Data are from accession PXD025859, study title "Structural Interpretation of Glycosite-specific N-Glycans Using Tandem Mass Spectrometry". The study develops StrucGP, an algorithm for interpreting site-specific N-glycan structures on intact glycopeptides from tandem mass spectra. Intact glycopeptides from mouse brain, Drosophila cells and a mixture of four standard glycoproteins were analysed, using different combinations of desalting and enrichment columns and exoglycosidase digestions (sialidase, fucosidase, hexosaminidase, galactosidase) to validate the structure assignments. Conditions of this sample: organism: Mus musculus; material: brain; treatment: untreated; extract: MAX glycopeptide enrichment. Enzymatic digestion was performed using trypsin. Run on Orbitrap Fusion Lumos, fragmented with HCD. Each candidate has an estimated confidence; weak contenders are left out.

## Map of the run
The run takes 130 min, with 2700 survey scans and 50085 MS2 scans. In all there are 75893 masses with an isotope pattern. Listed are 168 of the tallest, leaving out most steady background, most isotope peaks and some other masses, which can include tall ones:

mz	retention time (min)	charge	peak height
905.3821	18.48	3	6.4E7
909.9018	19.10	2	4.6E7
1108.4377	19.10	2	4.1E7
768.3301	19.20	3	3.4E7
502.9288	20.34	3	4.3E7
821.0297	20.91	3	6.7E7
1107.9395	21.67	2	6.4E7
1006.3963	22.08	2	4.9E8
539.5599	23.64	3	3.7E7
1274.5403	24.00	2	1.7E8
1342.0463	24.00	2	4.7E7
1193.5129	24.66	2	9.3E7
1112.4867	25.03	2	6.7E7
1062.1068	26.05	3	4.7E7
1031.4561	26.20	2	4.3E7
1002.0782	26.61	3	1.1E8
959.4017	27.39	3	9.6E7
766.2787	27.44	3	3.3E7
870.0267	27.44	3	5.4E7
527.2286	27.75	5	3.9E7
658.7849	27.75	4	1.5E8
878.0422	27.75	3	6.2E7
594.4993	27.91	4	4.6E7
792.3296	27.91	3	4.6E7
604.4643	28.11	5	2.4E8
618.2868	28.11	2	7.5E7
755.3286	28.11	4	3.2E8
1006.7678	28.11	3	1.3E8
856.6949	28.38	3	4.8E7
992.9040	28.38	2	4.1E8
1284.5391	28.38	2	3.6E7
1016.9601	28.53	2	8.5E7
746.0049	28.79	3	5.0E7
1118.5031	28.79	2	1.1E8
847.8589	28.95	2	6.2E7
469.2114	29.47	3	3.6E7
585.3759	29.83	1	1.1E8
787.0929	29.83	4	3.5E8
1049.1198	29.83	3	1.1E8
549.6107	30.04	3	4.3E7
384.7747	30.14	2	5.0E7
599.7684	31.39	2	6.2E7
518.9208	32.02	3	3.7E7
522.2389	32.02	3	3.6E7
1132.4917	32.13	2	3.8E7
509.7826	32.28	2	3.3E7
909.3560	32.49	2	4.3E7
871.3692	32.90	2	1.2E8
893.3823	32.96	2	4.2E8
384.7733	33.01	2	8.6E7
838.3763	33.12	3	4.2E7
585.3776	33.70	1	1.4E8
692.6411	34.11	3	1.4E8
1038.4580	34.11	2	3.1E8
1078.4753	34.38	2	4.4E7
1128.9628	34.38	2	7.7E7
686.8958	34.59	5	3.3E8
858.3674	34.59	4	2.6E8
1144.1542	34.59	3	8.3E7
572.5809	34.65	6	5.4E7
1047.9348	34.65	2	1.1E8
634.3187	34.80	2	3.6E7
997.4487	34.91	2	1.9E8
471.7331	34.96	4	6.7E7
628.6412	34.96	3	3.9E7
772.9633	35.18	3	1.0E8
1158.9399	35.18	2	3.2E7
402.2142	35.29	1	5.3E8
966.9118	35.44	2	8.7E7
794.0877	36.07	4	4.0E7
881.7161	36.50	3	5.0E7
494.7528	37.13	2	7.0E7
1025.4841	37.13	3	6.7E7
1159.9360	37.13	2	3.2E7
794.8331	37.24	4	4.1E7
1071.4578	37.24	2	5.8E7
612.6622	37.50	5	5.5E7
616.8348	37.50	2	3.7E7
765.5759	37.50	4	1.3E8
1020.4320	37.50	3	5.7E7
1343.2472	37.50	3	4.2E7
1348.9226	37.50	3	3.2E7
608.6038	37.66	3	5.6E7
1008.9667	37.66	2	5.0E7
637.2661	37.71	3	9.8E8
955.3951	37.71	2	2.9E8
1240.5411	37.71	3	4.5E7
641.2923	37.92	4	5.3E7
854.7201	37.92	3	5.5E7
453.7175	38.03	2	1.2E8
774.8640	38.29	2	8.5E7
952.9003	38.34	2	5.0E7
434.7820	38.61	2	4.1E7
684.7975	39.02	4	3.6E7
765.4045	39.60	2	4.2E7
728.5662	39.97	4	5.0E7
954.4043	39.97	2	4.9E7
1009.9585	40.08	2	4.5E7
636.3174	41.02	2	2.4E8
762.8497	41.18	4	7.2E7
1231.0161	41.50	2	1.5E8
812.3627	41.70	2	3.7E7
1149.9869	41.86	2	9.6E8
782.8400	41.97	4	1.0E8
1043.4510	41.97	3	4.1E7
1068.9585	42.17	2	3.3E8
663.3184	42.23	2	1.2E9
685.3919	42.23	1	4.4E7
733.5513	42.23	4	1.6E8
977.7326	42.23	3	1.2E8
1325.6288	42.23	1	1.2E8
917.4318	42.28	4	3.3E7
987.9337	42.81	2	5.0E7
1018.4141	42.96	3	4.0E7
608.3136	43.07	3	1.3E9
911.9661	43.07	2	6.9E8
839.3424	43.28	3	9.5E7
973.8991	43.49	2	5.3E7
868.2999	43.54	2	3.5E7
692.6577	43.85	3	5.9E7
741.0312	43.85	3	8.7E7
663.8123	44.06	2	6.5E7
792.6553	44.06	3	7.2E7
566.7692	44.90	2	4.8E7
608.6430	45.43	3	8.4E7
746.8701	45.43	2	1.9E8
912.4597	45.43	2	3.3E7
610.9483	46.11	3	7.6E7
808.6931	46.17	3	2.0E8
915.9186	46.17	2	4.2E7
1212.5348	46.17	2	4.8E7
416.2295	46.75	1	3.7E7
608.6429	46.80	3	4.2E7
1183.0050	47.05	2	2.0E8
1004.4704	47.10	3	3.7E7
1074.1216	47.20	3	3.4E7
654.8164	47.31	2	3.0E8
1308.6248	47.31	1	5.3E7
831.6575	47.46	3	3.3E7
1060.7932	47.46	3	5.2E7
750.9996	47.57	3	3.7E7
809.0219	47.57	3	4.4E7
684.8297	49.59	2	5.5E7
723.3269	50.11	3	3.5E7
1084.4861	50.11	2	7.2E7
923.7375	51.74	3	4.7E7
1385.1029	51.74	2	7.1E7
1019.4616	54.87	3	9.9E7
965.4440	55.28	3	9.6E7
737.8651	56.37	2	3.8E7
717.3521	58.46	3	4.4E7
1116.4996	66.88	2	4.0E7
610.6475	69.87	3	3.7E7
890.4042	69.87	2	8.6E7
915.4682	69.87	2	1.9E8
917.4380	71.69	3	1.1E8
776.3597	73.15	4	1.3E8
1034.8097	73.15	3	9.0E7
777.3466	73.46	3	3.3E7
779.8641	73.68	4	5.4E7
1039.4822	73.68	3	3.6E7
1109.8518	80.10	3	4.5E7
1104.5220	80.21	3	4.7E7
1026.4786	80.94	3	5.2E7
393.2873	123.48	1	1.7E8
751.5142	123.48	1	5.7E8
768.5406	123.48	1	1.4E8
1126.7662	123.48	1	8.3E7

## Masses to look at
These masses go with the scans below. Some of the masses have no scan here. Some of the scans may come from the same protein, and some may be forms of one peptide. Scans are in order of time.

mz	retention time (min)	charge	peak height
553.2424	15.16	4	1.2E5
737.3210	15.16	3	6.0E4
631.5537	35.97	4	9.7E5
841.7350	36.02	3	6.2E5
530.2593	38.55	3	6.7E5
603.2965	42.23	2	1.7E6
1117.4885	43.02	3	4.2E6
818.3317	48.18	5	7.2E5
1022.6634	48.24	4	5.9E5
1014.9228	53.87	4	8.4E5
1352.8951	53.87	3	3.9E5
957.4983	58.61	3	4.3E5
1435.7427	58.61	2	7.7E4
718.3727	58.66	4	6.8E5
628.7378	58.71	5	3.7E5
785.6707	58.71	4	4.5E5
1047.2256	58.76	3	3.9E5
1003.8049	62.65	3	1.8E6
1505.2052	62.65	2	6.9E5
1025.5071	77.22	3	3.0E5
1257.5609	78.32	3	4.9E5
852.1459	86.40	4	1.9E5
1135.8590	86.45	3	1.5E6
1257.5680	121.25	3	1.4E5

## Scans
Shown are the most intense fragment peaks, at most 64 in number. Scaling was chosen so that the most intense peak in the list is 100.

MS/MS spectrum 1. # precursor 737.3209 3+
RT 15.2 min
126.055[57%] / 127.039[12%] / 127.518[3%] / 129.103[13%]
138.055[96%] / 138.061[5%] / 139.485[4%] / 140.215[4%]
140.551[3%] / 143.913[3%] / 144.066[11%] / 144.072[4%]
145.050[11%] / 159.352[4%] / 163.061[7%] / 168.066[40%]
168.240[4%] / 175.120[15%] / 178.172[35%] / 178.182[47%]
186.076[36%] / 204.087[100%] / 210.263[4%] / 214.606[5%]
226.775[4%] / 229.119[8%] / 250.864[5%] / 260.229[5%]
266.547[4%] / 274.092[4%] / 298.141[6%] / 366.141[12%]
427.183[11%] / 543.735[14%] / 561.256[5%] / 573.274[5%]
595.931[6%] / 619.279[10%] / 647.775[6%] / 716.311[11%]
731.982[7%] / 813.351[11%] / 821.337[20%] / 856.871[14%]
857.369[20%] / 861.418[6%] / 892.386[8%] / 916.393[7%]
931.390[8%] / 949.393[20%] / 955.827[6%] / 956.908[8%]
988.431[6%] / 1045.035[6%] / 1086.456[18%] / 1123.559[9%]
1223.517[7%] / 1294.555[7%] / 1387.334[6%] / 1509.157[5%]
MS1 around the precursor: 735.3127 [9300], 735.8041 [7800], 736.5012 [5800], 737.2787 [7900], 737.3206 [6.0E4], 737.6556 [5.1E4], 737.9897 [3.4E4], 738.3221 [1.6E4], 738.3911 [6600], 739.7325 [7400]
Explained peaks: 821.34 [y7] | 857.37 [y15(2+) iso1] | 949.39 [y8] | 1086.46 [y9] | 175.12 [y1] | 856.87 [y15(2+)] | 543.74 [y9(2+)] | 427.18 [b4] | 716.31 [y12(2+)] | 813.35 [y14(2+)] | 619.28 [y5] | 931.39 [y8-18] | 892.39 [y16(2+)] | 956.91 [y17(2+)] | 916.39 [b9] | 1294.56 [y11] | 1223.52 [y10] | 647.78 [y11(2+)] | 298.14 [b3] | 144.07 [y2-17(2+)]
Proposed sequence: (pyro)-QSVEASGHHAHHQSDNSNER
P(correct): 0.99
From: DDB1- and CUL4-associated factor 6 (Dcaf6, Q9DC22)

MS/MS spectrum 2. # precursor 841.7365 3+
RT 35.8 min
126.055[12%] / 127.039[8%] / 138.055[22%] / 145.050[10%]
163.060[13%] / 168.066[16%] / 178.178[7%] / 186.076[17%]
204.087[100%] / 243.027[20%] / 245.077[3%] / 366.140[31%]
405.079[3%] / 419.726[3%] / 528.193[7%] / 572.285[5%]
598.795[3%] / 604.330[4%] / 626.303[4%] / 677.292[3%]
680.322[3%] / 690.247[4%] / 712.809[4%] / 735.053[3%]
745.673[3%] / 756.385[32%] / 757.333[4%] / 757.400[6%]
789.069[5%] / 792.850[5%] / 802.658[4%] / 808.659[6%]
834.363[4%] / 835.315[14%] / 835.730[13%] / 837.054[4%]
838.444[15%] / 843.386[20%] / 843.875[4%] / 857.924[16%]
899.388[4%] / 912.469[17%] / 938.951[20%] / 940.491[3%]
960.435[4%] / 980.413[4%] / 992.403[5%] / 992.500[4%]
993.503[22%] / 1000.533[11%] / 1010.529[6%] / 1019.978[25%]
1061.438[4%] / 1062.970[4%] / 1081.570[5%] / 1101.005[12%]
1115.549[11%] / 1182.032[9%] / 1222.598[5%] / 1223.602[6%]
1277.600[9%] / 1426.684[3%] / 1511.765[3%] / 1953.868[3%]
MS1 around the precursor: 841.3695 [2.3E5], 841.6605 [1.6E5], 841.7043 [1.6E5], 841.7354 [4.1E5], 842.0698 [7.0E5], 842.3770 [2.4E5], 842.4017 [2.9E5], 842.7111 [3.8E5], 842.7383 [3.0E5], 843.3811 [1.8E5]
Explained peaks: 993.50 [y10-17] | 843.39 [b17(2+)] | 838.44 [y8] | 835.73 [p-18(3+)] | 1223.60 [y13-17 iso1] | 1010.53 [y10] | 1222.60 [y13-17] | 792.85 [b16(2+)] | 1081.57 [y11] | 712.81 [b14-18(2+)] | 1062.97 [y21(2+)] | 960.44 [b19(2+)] | 834.36 [b17-18(2+)] | 757.33 [b15(2+)] | 604.33 [y6] | 419.73 [y8(2+)] | 677.29 [b13-18(2+)]
Proposed sequence: IATIHEC(cam)DSGEASAAATPHPATTSK
P(correct): 0.90
From: Voltage-dependent calcium channel beta subunit-associated regulatory protein (Cbarp, Q66L44)

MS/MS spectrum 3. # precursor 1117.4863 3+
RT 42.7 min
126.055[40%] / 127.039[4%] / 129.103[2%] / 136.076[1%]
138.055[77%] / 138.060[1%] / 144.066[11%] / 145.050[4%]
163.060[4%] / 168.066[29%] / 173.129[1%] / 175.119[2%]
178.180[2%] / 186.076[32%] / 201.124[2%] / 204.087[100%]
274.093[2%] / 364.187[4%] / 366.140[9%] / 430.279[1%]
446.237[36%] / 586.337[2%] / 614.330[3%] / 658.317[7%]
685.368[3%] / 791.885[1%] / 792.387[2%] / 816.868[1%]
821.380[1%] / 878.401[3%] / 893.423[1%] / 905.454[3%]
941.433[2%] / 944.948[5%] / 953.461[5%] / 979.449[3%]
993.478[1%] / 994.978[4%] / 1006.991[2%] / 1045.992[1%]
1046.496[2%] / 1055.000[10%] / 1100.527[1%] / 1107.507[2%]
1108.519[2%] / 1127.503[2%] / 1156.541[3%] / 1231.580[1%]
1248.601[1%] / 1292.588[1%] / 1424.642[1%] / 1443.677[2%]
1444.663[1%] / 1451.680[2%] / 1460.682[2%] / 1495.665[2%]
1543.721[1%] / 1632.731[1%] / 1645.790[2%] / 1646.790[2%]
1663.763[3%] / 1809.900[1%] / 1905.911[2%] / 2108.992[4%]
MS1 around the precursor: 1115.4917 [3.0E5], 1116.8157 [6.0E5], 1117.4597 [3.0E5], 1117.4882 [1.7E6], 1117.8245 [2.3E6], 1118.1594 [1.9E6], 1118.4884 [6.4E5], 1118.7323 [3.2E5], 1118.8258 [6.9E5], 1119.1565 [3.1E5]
Explained peaks: 204.09 [oxonium HexNAc] | 138.06 [oxonium HexNAc fragment] | 446.24 [y4] | 186.08 [oxonium HexNAc-H2O] | 168.07 [oxonium HexNAc-2H2O] | 144.07 [oxonium HexNAc fragment] | 1055.00 [Y1(2+)] | 366.14 [oxonium HexHexNAc] | 658.32 [y6] | 953.46 [Y0(2+)] | 2108.99 [Y1] | 364.19 [b3] | 878.40 [y8] | 979.45 [y9] | 685.37 [b6] | 614.33 [b5] | 1156.54 [Y2(2+)] | 175.12 [y1] | 1905.91 [Y0] | 1460.68 [b13] | 201.12 [b2] | 1108.52 [y10 iso1] | 586.34 [a5] | 1107.51 [y10] | 821.38 [y7] | 173.13 [a2] | 136.08 [Imm-Y] | 1231.58 [b11-17] | 1292.59 [y12] | 1248.60 [b11]
Proposed sequence: TVYLHAN(HexNAc4Hex3Fuc1)QTGYPDPSSR
P(correct): 0.90
From: Aggrecan core protein (Acan, Q61282)

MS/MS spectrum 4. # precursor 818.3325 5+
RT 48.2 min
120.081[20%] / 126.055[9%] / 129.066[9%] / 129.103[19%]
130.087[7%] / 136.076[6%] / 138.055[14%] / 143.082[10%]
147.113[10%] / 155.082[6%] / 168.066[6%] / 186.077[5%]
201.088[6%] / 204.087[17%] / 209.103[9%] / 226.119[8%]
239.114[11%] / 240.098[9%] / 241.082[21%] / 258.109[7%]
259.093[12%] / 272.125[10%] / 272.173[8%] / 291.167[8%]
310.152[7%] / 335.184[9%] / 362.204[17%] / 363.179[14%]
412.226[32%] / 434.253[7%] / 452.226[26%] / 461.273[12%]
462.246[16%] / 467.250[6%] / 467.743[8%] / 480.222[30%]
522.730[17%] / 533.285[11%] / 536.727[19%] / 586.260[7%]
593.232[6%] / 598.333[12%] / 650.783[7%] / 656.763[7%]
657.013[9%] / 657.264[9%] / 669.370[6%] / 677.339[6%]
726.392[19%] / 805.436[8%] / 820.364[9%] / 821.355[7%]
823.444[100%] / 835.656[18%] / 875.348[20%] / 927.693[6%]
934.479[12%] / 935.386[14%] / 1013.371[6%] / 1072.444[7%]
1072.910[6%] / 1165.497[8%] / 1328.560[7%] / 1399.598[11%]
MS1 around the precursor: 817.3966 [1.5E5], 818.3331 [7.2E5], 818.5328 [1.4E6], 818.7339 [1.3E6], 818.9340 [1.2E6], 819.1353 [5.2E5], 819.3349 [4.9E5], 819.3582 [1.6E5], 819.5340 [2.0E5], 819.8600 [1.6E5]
Explained peaks: 823.44 [y9] | 412.23 [y9(2+)] | 480.22 [b5] | 452.23 [a5] | 241.08 [internal EE-18] | 120.08 [Imm-F] | 536.73 [b10(2+)] | 726.39 [y8] | 129.10 [y1-18] | 362.20 [y4] | 462.25 [internal PGAHV] | 935.39 [b9] | 363.18 [internal HPQ] | 461.27 [y5] | 598.33 [y6] | 934.48 [y10-17] | 259.09 [internal EE] | 533.29 [internal PGAHVA] | 272.13 [b3] | 143.08 [b2] | 147.11 [y1] | 129.07 [internal GA] | 240.10 [internal EQ-18] | 209.10 [internal AH] | 820.36 [b8] | 291.17 [y3] | 467.74 [y10-17(2+)] | 226.12 [internal PQ] | 805.44 [y9-18] | 1072.44 [b10] | 258.11 [internal EQ] | 650.78 [b12(2+)] | 586.26 [b11(2+)] | 130.09 [y1-17] | 155.08 [internal PG] | 593.23 [internal PQDDH] | 467.25 [y10-18(2+)] | 201.09 [internal AE] | 669.37 [y7]
Proposed sequence: AAEAHPQDDHVEEEC(cam)FHDC(cam)SAS(ph)FEEEQPGAHVAGSK
P(correct): 0.45
Next best: AAEAHPQDDHVEEEC(cam)FHDC(cam)S(ph)ASFEEEQPGAHVAGSK, probability 0.45
From: Tetratricopeptide repeat protein 1 (Ttc1, Q91Z38)

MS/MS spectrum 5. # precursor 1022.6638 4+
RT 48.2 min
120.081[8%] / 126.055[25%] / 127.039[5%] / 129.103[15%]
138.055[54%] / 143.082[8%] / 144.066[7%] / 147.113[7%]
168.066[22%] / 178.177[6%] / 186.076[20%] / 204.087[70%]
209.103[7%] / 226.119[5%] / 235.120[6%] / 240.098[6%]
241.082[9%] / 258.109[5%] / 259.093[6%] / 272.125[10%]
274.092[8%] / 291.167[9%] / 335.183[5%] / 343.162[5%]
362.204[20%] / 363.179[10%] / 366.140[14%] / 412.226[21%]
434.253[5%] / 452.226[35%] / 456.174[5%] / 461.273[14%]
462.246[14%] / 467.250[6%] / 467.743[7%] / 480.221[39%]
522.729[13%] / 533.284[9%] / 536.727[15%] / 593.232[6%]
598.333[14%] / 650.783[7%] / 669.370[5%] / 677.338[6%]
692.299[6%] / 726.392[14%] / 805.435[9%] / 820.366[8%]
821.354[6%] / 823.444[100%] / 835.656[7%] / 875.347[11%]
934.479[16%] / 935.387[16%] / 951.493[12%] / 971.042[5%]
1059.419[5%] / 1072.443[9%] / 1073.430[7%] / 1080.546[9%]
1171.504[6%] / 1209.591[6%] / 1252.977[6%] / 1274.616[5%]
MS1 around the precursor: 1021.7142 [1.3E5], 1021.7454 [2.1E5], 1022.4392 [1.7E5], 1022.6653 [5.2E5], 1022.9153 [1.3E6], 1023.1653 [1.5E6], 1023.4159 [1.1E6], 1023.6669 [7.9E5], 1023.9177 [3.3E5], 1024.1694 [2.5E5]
Explained peaks: 823.44 [y9] | 480.22 [b5] | 452.23 [a5] | 412.23 [y9(2+)] | 362.20 [y4] | 935.39 [b9] | 934.48 [y10-17] | 536.73 [b10(2+)] | 129.10 [y1-18] | 598.33 [y6] | 462.25 [internal PGAHV] | 461.27 [y5] | 726.39 [y8] | 363.18 [internal HPQ] | 272.13 [b3] | 241.08 [internal EE-18] | 805.44 [y9-18] | 291.17 [y3] | 1072.44 [b10] | 533.28 [internal PGAHVA] | 1080.55 [y11] | 143.08 [b2] | 120.08 [Imm-F] | 820.37 [b8] | 467.74 [y10-17(2+)] | 147.11 [y1] | 209.10 [internal AH] | 650.78 [b12(2+)] | 593.23 [internal PQDDH] | 259.09 [internal EE] | 1209.59 [y12] | 1252.98 [b22-98(2+)] | 235.12 [internal HP] | 692.30 [internal PQDDHV] | 467.25 [y10-18(2+)] | 240.10 [internal EQ-18] | 1059.42 [b18(2+)] | 226.12 [internal PQ] | 343.16 [b4] | 669.37 [y7] | 456.17 [internal PQDD] | 258.11 [internal EQ]
Proposed sequence: AAEAHPQDDHVEEEC(cam)FHDC(cam)SAS(ph)FEEEQPGAHVAGSK
P(correct): 0.50
Next best: AAEAHPQDDHVEEEC(cam)FHDC(cam)S(ph)ASFEEEQPGAHVAGSK, probability 0.45
From: Tetratricopeptide repeat protein 1 (Ttc1, Q91Z38)

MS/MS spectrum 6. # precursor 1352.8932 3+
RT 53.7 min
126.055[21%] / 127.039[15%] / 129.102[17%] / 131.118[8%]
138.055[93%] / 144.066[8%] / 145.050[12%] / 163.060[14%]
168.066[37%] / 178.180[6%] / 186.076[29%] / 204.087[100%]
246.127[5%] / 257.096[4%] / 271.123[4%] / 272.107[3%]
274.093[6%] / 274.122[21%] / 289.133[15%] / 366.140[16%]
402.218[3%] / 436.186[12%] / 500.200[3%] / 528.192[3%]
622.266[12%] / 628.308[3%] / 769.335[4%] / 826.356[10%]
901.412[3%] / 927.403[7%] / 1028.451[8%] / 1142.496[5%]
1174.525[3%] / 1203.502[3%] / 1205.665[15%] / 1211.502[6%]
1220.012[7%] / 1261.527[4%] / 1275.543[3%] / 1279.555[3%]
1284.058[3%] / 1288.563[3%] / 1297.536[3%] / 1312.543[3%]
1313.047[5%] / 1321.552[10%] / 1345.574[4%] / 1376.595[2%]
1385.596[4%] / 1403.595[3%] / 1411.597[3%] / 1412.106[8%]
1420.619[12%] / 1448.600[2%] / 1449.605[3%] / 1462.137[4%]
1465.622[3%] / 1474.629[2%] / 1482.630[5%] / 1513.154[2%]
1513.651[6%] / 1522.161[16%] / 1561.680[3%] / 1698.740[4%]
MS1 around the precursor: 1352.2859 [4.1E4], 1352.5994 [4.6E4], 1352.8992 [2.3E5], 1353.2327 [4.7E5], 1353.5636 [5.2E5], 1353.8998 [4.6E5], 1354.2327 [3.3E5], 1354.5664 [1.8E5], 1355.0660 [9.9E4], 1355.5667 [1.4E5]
Explained peaks: 204.09 [oxonium HexNAc] | 138.06 [oxonium HexNAc fragment] | 168.07 [oxonium HexNAc-2H2O] | 186.08 [oxonium HexNAc-H2O] | 274.12 [b2] | 129.10 [y1-18] | 1522.16 [Y1(2+)] | 366.14 [oxonium HexHexNAc] | 289.13 [internal C(cam)K] | 622.27 [y4] | 1420.62 [Y0(2+)] | 436.19 [y3] | 826.36 [y6] | 144.07 [oxonium HexNAc fragment] | 1028.45 [y8] | 1220.01 [y20(2+)] | 927.40 [y7] | 1211.50 [y20-17(2+)] | 246.13 [a2] | 1142.50 [y9] | 769.34 [y5] | 1698.74 [b14] | 1279.56 [y10] | 1288.56 [b11] | 901.41 [b8] | 1449.61 [b12 iso1] | 528.19 [oxonium Hex2HexNAc] | 1174.53 [b10] | 1284.06 [y21(2+)] | 1561.68 [b13] | 1275.54 [y21-17(2+)] | 500.20 [internal PESGE] | 628.31 [b5] | 402.22 [b3] | 1448.60 [b12]
Proposed sequence: IC(cam)KPESGEC(cam)INC(cam)LHNTTGFWC(cam)EK, glycosylated (about 1216 Da of glycan, composition uncertain)
P(correct): 0.90
From: Multiple epidermal growth factor-like domains protein 9 (Megf9, Q8BH27)

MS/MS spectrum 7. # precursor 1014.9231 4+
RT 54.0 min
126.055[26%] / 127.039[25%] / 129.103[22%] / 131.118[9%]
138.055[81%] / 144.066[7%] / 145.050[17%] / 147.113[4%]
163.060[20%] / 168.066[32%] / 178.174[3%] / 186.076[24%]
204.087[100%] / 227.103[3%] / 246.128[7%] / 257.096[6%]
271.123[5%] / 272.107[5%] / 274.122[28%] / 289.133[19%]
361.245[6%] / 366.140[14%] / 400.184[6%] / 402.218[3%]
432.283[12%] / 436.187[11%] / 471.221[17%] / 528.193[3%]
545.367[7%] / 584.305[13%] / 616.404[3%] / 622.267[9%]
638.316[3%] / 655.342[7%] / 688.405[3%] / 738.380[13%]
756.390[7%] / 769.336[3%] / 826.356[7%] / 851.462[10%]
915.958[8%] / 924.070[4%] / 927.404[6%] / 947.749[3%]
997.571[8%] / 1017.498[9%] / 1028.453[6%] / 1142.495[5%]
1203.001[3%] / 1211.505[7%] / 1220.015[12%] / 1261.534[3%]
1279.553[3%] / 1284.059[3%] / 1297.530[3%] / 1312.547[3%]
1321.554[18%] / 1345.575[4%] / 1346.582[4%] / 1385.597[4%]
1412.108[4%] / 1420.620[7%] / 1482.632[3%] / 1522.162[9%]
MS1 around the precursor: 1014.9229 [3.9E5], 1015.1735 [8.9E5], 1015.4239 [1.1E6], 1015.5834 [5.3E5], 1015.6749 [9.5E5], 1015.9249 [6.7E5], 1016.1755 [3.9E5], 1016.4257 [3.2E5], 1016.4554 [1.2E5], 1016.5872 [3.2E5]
Explained peaks: 204.09 [oxonium HexNAc] | 138.06 [oxonium HexNAc fragment] | 168.07 [oxonium HexNAc-2H2O] | 274.12 [b2] | 186.08 [oxonium HexNAc-H2O] | 129.10 [y1-18] | 289.13 [internal C(cam)K] | 366.14 [oxonium HexHexNAc] | 1220.02 [y20(2+)] | 436.19 [y3] | 1522.16 [Y1(2+)] | 622.27 [y4] | 826.36 [y6] | 1420.62 [Y0(2+)] | 1211.51 [y20-17(2+)] | 144.07 [oxonium HexNAc fragment] | 246.13 [a2] | 1028.45 [y8] | 927.40 [y7] | 1142.50 [y9] | 147.11 [y1] | 1261.53 [y10-18] | 402.22 [b3] | 1279.55 [y10] | 769.34 [y5] | 1284.06 [y21(2+)] | 528.19 [oxonium Hex2HexNAc] | 227.10 [internal PE]
Proposed sequence: IC(cam)KPESGEC(cam)INC(cam)LHN(HexNAc2Hex5)TTGFWC(cam)EK
P(correct): 0.90
From: Multiple epidermal growth factor-like domains protein 9 (Megf9, Q8BH27)

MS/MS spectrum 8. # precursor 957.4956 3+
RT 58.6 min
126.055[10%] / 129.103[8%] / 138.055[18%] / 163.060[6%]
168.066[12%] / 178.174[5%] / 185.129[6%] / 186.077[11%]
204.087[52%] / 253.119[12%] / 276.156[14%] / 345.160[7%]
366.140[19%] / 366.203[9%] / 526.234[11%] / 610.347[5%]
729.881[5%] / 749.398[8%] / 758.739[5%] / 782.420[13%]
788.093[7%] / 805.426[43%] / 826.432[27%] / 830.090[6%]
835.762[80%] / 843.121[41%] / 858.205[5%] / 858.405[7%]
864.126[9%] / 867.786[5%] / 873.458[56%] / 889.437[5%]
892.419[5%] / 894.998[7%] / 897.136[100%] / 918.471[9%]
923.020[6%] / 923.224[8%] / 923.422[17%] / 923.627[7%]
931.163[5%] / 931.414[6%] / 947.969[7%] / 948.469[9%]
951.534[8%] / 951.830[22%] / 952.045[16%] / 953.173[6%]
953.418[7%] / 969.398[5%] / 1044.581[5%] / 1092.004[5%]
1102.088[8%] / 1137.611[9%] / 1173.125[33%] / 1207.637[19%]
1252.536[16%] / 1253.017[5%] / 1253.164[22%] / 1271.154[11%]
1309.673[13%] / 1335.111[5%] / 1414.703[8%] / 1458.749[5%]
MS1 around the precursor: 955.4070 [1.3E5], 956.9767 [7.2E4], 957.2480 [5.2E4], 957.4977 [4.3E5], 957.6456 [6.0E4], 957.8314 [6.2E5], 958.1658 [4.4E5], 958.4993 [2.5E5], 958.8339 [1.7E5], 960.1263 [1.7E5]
Explained peaks: 1173.13 [b22(2+)] | 1309.67 [b24(2+)] | 253.12 [y2] | 1271.15 [y23(2+)] | 526.23 [y4] | 1137.61 [b21(2+)] | 366.20 [y3] | 951.53 [b17(2+)] | 1102.09 [b20(2+)] | 895.00 [b16(2+)] | 1044.58 [b19(2+)] | 969.40 [y9] | 610.35 [b11(2+)]
Proposed sequence: NSKPIHTTILNPHVHVIGEDAAC(cam)IAY
P(correct): 0.90
From: Calcium/calmodulin-dependent protein kinase type II subunit beta (Camk2b, P28652) (or a close relative)

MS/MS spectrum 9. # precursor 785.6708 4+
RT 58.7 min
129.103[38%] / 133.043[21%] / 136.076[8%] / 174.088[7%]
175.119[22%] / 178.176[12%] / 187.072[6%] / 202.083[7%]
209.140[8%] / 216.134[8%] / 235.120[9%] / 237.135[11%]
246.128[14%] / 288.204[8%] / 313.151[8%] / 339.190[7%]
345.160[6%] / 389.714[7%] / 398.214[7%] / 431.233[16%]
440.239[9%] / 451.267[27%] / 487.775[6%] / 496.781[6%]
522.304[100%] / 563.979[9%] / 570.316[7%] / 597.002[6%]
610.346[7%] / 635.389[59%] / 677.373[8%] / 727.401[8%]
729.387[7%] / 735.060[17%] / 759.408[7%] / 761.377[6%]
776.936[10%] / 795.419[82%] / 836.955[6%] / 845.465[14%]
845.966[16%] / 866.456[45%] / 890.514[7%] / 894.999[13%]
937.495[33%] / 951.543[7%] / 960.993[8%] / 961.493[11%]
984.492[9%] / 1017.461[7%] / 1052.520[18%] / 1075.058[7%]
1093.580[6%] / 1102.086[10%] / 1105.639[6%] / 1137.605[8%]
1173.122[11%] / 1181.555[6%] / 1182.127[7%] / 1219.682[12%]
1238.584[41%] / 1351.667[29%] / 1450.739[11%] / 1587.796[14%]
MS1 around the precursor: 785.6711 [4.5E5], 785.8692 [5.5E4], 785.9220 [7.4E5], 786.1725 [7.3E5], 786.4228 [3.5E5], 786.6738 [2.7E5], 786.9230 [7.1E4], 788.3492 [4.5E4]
Compared with scan 8, the neutral mass is about 269.19 Da heavier. The peaks in common include that scan's b11(2+), b16(2+), b17(2+), b20(2+), b21(2+) and b22(2+). Shifted by that mass: that scan's y2 to 522.30 (y4 here), y3 to 635.39 (y5 here), y4 to 795.42 (y6 here), y9 to 1238.58 (y11 here).
Explained peaks: 522.30 [y4] | 795.42 [y6] | 635.39 [y5] | 866.46 [y7] | 1238.58 [y11] | 937.50 [y8] | 1351.67 [y12] | 451.27 [y3] | 175.12 [y1] | 133.04 [Imm-C(cam)] | 1052.52 [y9] | 735.06 [b20(3+)] | 431.23 [b8-18(2+)] | 845.97 [b15(2+) iso1] | 845.47 [b15(2+)] | 1587.80 [y14] | 895.00 [b16(2+)] | 1219.68 [b11] | 1450.74 [y13] | 961.49 [y17(2+) iso1] | 1173.12 [b22(2+)] | 237.14 [internal HV] | 1102.09 [b20(2+)] | 776.94 [b14(2+)] | 235.12 [internal PH] | 563.98 [b15(3+)] | 440.24 [b8(2+)] | 136.08 [Imm-Y] | 288.20 [y2] | 677.37 [b6] | 313.15 [b3-17] | 727.40 [b13(2+)] | 209.14 [internal HV-28] | 1137.61 [b21(2+)] | 960.99 [y17(2+)] | 216.13 [internal SK] | 339.19 [b6(2+)] | 389.71 [b7(2+)] | 174.09 [a2] | 202.08 [b2] | 951.54 [b17(2+)] | 398.21 [y6(2+)] | 570.32 [internal PHVHV] | 610.35 [b11(2+)] | 1105.64 [b10] | 496.78 [b9(2+)] | 187.07 [internal GE] | 487.78 [b9-18(2+)] | 345.16 [internal AC(cam)I] | 1093.58 [b20-17(2+)] | 1181.56 [y10] | 597.00 [b16(3+)] | 836.96 [b15-17(2+)]
Proposed sequence: NSKPIHTTILNPHVHVIGEDAAC(cam)IAYIR
P(correct): 0.99
From: Calcium/calmodulin-dependent protein kinase type II subunit beta (Camk2b, P28652) (or a close relative)

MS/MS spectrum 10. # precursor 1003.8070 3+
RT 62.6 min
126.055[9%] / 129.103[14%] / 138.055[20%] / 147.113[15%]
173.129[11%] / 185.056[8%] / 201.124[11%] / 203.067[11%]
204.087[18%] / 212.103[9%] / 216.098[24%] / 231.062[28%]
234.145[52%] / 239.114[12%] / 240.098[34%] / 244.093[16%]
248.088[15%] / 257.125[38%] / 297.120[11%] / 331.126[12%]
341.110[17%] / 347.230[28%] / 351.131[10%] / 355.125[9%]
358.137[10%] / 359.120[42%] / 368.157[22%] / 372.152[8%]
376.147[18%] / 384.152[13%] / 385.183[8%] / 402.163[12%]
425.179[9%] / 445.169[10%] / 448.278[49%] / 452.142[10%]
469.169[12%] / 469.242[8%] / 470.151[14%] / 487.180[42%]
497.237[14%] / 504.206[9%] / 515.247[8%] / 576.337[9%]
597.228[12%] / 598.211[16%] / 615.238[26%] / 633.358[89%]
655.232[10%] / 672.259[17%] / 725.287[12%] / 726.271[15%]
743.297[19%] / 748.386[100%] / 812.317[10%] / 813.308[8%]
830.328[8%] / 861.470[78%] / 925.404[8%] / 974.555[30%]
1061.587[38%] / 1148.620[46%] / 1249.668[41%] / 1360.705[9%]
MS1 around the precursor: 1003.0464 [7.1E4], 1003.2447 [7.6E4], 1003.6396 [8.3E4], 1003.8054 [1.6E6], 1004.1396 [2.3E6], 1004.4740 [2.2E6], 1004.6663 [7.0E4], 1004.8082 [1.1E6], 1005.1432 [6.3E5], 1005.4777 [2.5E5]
Explained peaks: 748.39 [y7] | 633.36 [y6] | 861.47 [y8] | 234.15 [y2] | 448.28 [y4] | 1148.62 [y11] | 359.12 [b3] | 487.18 [b4] | 1249.67 [y12] | 257.13 [internal QQ] | 1061.59 [y10] | 974.56 [y9] | 347.23 [y3] | 231.06 [b2] | 615.24 [b5] | 216.10 [internal SQ] | 743.30 [b7] | 341.11 [b3-18] | 672.26 [b6] | 598.21 [b5-17] | 244.09 [internal DQ] | 147.11 [y1] | 726.27 [b7-17] | 470.15 [b4-17] | 129.10 [y1-18] | 597.23 [b5-18] | 469.17 [b4-18] | 402.16 [internal DGQT] | 725.29 [b7-18] | 331.13 [a3] | 173.13 [internal SL-28] | 201.12 [internal SL] | 203.07 [a2] | 655.23 [b6-17] | 445.17 [internal SQDN] | 358.14 [internal QDN] | 812.32 [b8-18] | 1360.71 [y13-17] | 576.34 [y5] | 813.31 [b8-17] | 925.40 [b9-18] | 830.33 [b8] | 372.15 [internal DQQ] | 385.18 [internal QQQ]
Proposed sequence: DDQQQGASLGTSQDNSQTSSLIDGQTLSK
P(correct): 0.99
From: Long-chain-fatty-acid--CoA ligase ACSBG1 (Acsbg1, Q99PU5)

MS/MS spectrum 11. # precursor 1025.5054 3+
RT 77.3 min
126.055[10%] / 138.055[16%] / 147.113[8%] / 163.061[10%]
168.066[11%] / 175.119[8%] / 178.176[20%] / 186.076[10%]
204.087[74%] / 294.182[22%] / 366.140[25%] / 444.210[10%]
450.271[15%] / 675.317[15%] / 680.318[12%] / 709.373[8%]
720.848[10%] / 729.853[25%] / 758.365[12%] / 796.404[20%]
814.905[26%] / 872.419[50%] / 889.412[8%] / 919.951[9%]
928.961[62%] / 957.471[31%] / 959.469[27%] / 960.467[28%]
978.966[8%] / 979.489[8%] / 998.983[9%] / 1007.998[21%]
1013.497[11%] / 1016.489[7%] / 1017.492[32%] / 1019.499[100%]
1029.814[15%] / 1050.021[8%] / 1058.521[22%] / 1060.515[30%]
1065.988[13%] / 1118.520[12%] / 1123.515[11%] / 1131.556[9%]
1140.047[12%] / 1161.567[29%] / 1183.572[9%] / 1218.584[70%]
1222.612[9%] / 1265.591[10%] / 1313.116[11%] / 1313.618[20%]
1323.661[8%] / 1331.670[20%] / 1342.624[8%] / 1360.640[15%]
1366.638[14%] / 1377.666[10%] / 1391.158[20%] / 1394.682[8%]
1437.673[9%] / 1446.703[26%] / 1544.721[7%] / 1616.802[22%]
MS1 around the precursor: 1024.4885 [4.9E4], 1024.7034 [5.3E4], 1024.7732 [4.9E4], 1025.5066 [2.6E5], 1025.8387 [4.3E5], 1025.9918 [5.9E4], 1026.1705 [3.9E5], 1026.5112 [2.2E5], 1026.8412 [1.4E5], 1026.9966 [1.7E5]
Explained peaks: 1019.50 [p-18(3+)] | 957.47 [b18(2+)] | 1161.57 [y11] | 294.18 [y2] | 1313.62 [b25(2+) iso1] | 1391.16 [b27(2+)] | 450.27 [y4] | 758.37 [b14(2+)] | 1313.12 [b25(2+)] | 147.11 [y1]
Proposed sequence: ADDEEKKEDVGTVVGIDLGTTYSCVGVFK
P(correct): 0.55
From: Endoplasmic reticulum chaperone BiP (HSPA5, Q90593, Gallus gallus), if the peptide is right

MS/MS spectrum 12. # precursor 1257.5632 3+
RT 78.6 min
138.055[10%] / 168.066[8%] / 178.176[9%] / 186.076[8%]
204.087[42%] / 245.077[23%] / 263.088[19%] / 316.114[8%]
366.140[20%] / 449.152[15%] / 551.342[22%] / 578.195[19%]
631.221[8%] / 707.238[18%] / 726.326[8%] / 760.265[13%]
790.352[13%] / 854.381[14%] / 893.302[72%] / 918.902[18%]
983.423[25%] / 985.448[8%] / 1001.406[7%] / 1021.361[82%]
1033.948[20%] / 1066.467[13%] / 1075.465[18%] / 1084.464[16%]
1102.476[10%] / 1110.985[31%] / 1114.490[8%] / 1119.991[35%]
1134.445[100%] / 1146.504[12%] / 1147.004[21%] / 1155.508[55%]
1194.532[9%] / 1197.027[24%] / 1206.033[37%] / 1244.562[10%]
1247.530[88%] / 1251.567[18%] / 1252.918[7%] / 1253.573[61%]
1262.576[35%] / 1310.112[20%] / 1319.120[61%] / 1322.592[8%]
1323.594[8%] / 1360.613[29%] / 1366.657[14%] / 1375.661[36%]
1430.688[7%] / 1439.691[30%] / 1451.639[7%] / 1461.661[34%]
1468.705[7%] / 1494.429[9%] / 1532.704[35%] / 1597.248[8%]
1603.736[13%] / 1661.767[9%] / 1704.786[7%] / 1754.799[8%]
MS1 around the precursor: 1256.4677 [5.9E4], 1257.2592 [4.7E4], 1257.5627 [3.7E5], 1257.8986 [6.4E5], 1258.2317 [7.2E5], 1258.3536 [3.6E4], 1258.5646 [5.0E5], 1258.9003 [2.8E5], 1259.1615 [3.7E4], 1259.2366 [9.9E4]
Explained peaks: 1134.45 [y10] | 1247.53 [y11] | 1021.36 [y9] | 893.30 [y8] | 1253.57 [b22-18(2+)] | 1319.12 [b23(2+)] | 1155.51 [b20(2+)] | 1206.03 [b21(2+)] | 1375.66 [b24(2+)] | 1262.58 [b22(2+)] | 1532.70 [y14] | 1119.99 [b19(2+)] | 1461.66 [y13] | 1110.99 [b19-18(2+)] | 1439.69 [b25(2+)] | 1360.61 [y12] | 983.42 [b16(2+)] | 1197.03 [b21-18(2+)] | 245.08 [y2-18] | 1147.00 [b20-17(2+)] | 1310.11 [b23-18(2+)] | 1033.95 [b17(2+)] | 263.09 [y2] | 578.20 [y5] | 918.90 [b15(2+)] | 1251.57 [p-18(3+)] | 707.24 [y6] | 1075.47 [b18-18(2+)] | 1084.46 [b18(2+)] | 449.15 [y4] | 854.38 [b14(2+)] | 1366.66 [b24-18(2+)] | 1066.47 [b9] | 790.35 [b13(2+)] | 1603.74 [y15] | 1146.50 [b20-18(2+)] | 1194.53 [b10] | 1661.77 [b29(2+)] | 1323.59 [b11 iso1] | 1322.59 [b11] | 316.11 [internal GEE] | 1754.80 [b31(2+)] | 1597.25 [b28(2+)] | 726.33 [b12(2+)] | 1704.79 [y16] | 1451.64 [b12] | 1430.69 [b25-18(2+)]
Proposed sequence: AAC(cam)EQLHQQQQQ(deam)QQEETTAATLLLQGEEEGEED
P(correct): 0.70
Next best: AAC(cam)EQLHQQQQ(deam)QQQEETTAATLLLQGEEEGEED, probability 0.25
From: Transcriptional activator protein Pur-alpha (Pura, P42669)

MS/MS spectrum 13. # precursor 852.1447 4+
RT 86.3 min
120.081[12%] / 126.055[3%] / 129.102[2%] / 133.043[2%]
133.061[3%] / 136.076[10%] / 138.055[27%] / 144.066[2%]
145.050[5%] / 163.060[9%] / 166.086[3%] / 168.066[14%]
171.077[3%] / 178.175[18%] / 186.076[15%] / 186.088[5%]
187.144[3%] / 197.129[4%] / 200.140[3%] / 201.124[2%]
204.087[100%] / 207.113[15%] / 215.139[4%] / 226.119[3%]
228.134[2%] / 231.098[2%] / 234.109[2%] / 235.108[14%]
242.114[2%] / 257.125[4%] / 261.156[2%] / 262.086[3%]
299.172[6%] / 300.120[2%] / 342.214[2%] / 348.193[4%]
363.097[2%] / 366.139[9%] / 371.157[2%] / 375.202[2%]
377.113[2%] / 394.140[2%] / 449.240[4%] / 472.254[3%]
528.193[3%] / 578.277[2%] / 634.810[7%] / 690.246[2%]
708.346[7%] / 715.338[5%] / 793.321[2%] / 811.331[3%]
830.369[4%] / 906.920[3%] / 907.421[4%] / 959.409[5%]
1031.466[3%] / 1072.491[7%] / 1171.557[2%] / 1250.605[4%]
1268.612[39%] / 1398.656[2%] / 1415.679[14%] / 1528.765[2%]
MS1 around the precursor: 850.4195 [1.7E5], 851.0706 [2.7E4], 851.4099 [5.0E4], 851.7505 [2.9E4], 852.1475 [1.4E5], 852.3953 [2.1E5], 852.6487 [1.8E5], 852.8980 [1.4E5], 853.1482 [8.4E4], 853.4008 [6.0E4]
Explained peaks: 1268.61 [y11] | 207.11 [a2] | 235.11 [b2] | 1415.68 [y12] | 120.08 [Imm-F] | 136.08 [Imm-Y] | 1072.49 [y9] | 708.35 [y12(2+)] | 634.81 [y11(2+)] | 299.17 [internal ANI] | 959.41 [y8] | 715.34 [y6] | 449.24 [b4] | 348.19 [b3] | 830.37 [y7] | 1250.61 [y11-18] | 257.13 [internal AAN] | 811.33 [b7] | 472.25 [internal NIFP] | 133.04 [Imm-C(cam)] | 1528.77 [y13] | 129.10 [y1-18] | 578.28 [y5] | 261.16 [y2] | 1171.56 [y10] | 363.10 [internal C(cam)DS] | 1398.66 [y12-17] | 377.11 [internal TC(cam)D] | 793.32 [b7-18] | 375.20 [internal NIF]
Proposed sequence: AYITC(cam)DSFSSATESTAANIFPVLEDHTSENK
P(correct): 0.90
From: Reticulon-4 (Rtn4, Q99P72)

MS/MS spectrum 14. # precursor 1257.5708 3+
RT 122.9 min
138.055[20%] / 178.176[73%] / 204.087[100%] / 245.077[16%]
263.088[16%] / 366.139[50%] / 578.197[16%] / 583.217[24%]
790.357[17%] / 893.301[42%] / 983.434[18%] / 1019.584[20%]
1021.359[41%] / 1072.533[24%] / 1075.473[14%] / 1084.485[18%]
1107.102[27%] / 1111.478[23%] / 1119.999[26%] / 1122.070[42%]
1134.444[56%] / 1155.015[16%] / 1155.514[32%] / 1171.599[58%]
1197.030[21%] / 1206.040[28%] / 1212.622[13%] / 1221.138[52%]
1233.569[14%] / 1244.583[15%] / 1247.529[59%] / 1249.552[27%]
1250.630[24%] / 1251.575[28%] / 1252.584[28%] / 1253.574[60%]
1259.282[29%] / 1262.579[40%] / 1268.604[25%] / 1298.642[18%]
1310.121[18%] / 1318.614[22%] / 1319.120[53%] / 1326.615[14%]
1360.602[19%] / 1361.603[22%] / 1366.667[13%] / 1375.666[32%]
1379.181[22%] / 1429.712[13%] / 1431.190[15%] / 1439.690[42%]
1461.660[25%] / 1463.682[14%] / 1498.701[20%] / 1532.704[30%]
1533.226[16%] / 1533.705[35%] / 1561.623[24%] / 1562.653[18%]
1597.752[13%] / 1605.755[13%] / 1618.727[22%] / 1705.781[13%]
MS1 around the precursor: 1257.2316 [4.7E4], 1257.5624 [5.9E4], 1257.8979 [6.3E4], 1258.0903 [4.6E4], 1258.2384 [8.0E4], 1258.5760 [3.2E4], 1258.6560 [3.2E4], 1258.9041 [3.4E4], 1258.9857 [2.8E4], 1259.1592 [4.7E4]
Explained peaks: 1253.57 [b22-18(2+)] | 1247.53 [y11] | 1134.44 [y10] | 1319.12 [b23(2+)] | 893.30 [y8] | 1439.69 [b25(2+)] | 1021.36 [y9] | 1262.58 [b22(2+)] | 1533.71 [y14 iso1] | 1155.51 [b20(2+)] | 1375.67 [b24(2+)] | 1532.70 [y14] | 1206.04 [b21(2+)] | 1251.58 [p-18(3+)] | 1120.00 [b19(2+)] | 1461.66 [y13] | 1111.48 [b19-17(2+)] | 1361.60 [y12 iso1] | 1197.03 [b21-18(2+)] | 1360.60 [y12] | 1084.49 [b18(2+)] | 1562.65 [b13-17] | 983.43 [b16(2+)] | 1310.12 [b23-18(2+)] | 790.36 [b13(2+)] | 263.09 [y2] | 245.08 [y2-18] | 578.20 [y5] | 1431.19 [b25-17(2+)] | 1075.47 [b18-18(2+)] | 1605.76 [y28(2+)] | 1366.67 [b24-18(2+)]
Proposed sequence: AAC(cam)EQ(deam)LHQQQQQQQEETTAATLLLQGEEEGEED
P(correct): 0.15
Next best: AAC(cam)EQLHQQ(deam)QQQQQEETTAATLLLQGEEEGEED, probability 0.15; AAC(cam)EQLHQQQQ(deam)QQQEETTAATLLLQGEEEGEED, probability 0.10; AAC(cam)EQLHQQQ(deam)QQQQEETTAATLLLQGEEEGEED, probability 0.10
From: Transcriptional activator protein Pur-alpha (Pura, P42669), if the peptide is right

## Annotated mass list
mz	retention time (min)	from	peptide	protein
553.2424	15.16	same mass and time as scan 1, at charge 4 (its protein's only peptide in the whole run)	(pyro)-QSVEASGHHAHHQSDNSNER	Dcaf6 (rests on one peptide)
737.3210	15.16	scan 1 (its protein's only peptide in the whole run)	(pyro)-QSVEASGHHAHHQSDNSNER	Dcaf6 (rests on one peptide)
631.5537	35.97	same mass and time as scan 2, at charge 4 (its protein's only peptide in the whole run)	IATIHEC(cam)DSGEASAAATPHPATTSK	Cbarp (rests on one peptide)
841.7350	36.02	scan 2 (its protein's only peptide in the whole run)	IATIHEC(cam)DSGEASAAATPHPATTSK	Cbarp (rests on one peptide)
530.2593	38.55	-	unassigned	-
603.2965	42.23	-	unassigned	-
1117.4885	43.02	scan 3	TVYLHAN(HexNAc4Hex3Fuc1)QTGYPDPSSR	Acan
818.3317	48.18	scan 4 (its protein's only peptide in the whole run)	AAEAHPQDDHVEEEC(cam)FHDC(cam)SAS(ph)FEEEQPGAHVAGSK (site uncertain)	Ttc1 (rests on one peptide)
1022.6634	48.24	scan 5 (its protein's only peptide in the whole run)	AAEAHPQDDHVEEEC(cam)FHDC(cam)SAS(ph)FEEEQPGAHVAGSK (site uncertain)	Ttc1 (rests on one peptide)
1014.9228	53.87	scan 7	IC(cam)KPESGEC(cam)INC(cam)LHN(HexNAc2Hex5)TTGFWC(cam)EK	Megf9
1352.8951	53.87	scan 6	IC(cam)KPESGEC(cam)INC(cam)LHNTTGFWC(cam)EK, glycosylated (about 1216 Da of glycan, composition uncertain)	Megf9
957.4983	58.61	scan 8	NSKPIHTTILNPHVHVIGEDAAC(cam)IAY	Camk2b (or a close relative)
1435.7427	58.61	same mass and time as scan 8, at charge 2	NSKPIHTTILNPHVHVIGEDAAC(cam)IAY	Camk2b (or a close relative)
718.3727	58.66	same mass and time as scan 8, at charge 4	NSKPIHTTILNPHVHVIGEDAAC(cam)IAY	Camk2b (or a close relative)
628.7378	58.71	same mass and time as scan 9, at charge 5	NSKPIHTTILNPHVHVIGEDAAC(cam)IAYIR	Camk2b (or a close relative)
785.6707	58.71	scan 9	NSKPIHTTILNPHVHVIGEDAAC(cam)IAYIR	Camk2b (or a close relative)
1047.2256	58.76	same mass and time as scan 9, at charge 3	NSKPIHTTILNPHVHVIGEDAAC(cam)IAYIR	Camk2b (or a close relative)
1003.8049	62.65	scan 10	DDQQQGASLGTSQDNSQTSSLIDGQTLSK	Acsbg1
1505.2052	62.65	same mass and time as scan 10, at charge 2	DDQQQGASLGTSQDNSQTSSLIDGQTLSK	Acsbg1
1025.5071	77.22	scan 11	ADDEEKKEDVGTVVGIDLGTTYSCVGVFK (uncertain)	HSPA5, if the peptide is right
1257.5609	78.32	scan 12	AAC(cam)EQLHQQQQQ(deam)QQEETTAATLLLQGEEEGEED (site uncertain)	Pura
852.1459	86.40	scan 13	AYITC(cam)DSFSSATESTAANIFPVLEDHTSENK	Rtn4
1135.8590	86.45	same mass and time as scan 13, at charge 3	AYITC(cam)DSFSSATESTAANIFPVLEDHTSENK	Rtn4
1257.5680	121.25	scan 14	AAC(cam)EQ(deam)LHQQQQQQQEETTAATLLLQGEEEGEED (only a guess)	Pura, if the peptide is right

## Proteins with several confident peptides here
- Scans 8 and 9: 2 peptides of Calcium/calmodulin-dependent protein kinase type II subunit beta (Camk2b, P28652). These scans cover residues 470-497 of its 542 residues. Each could also come from a close relative.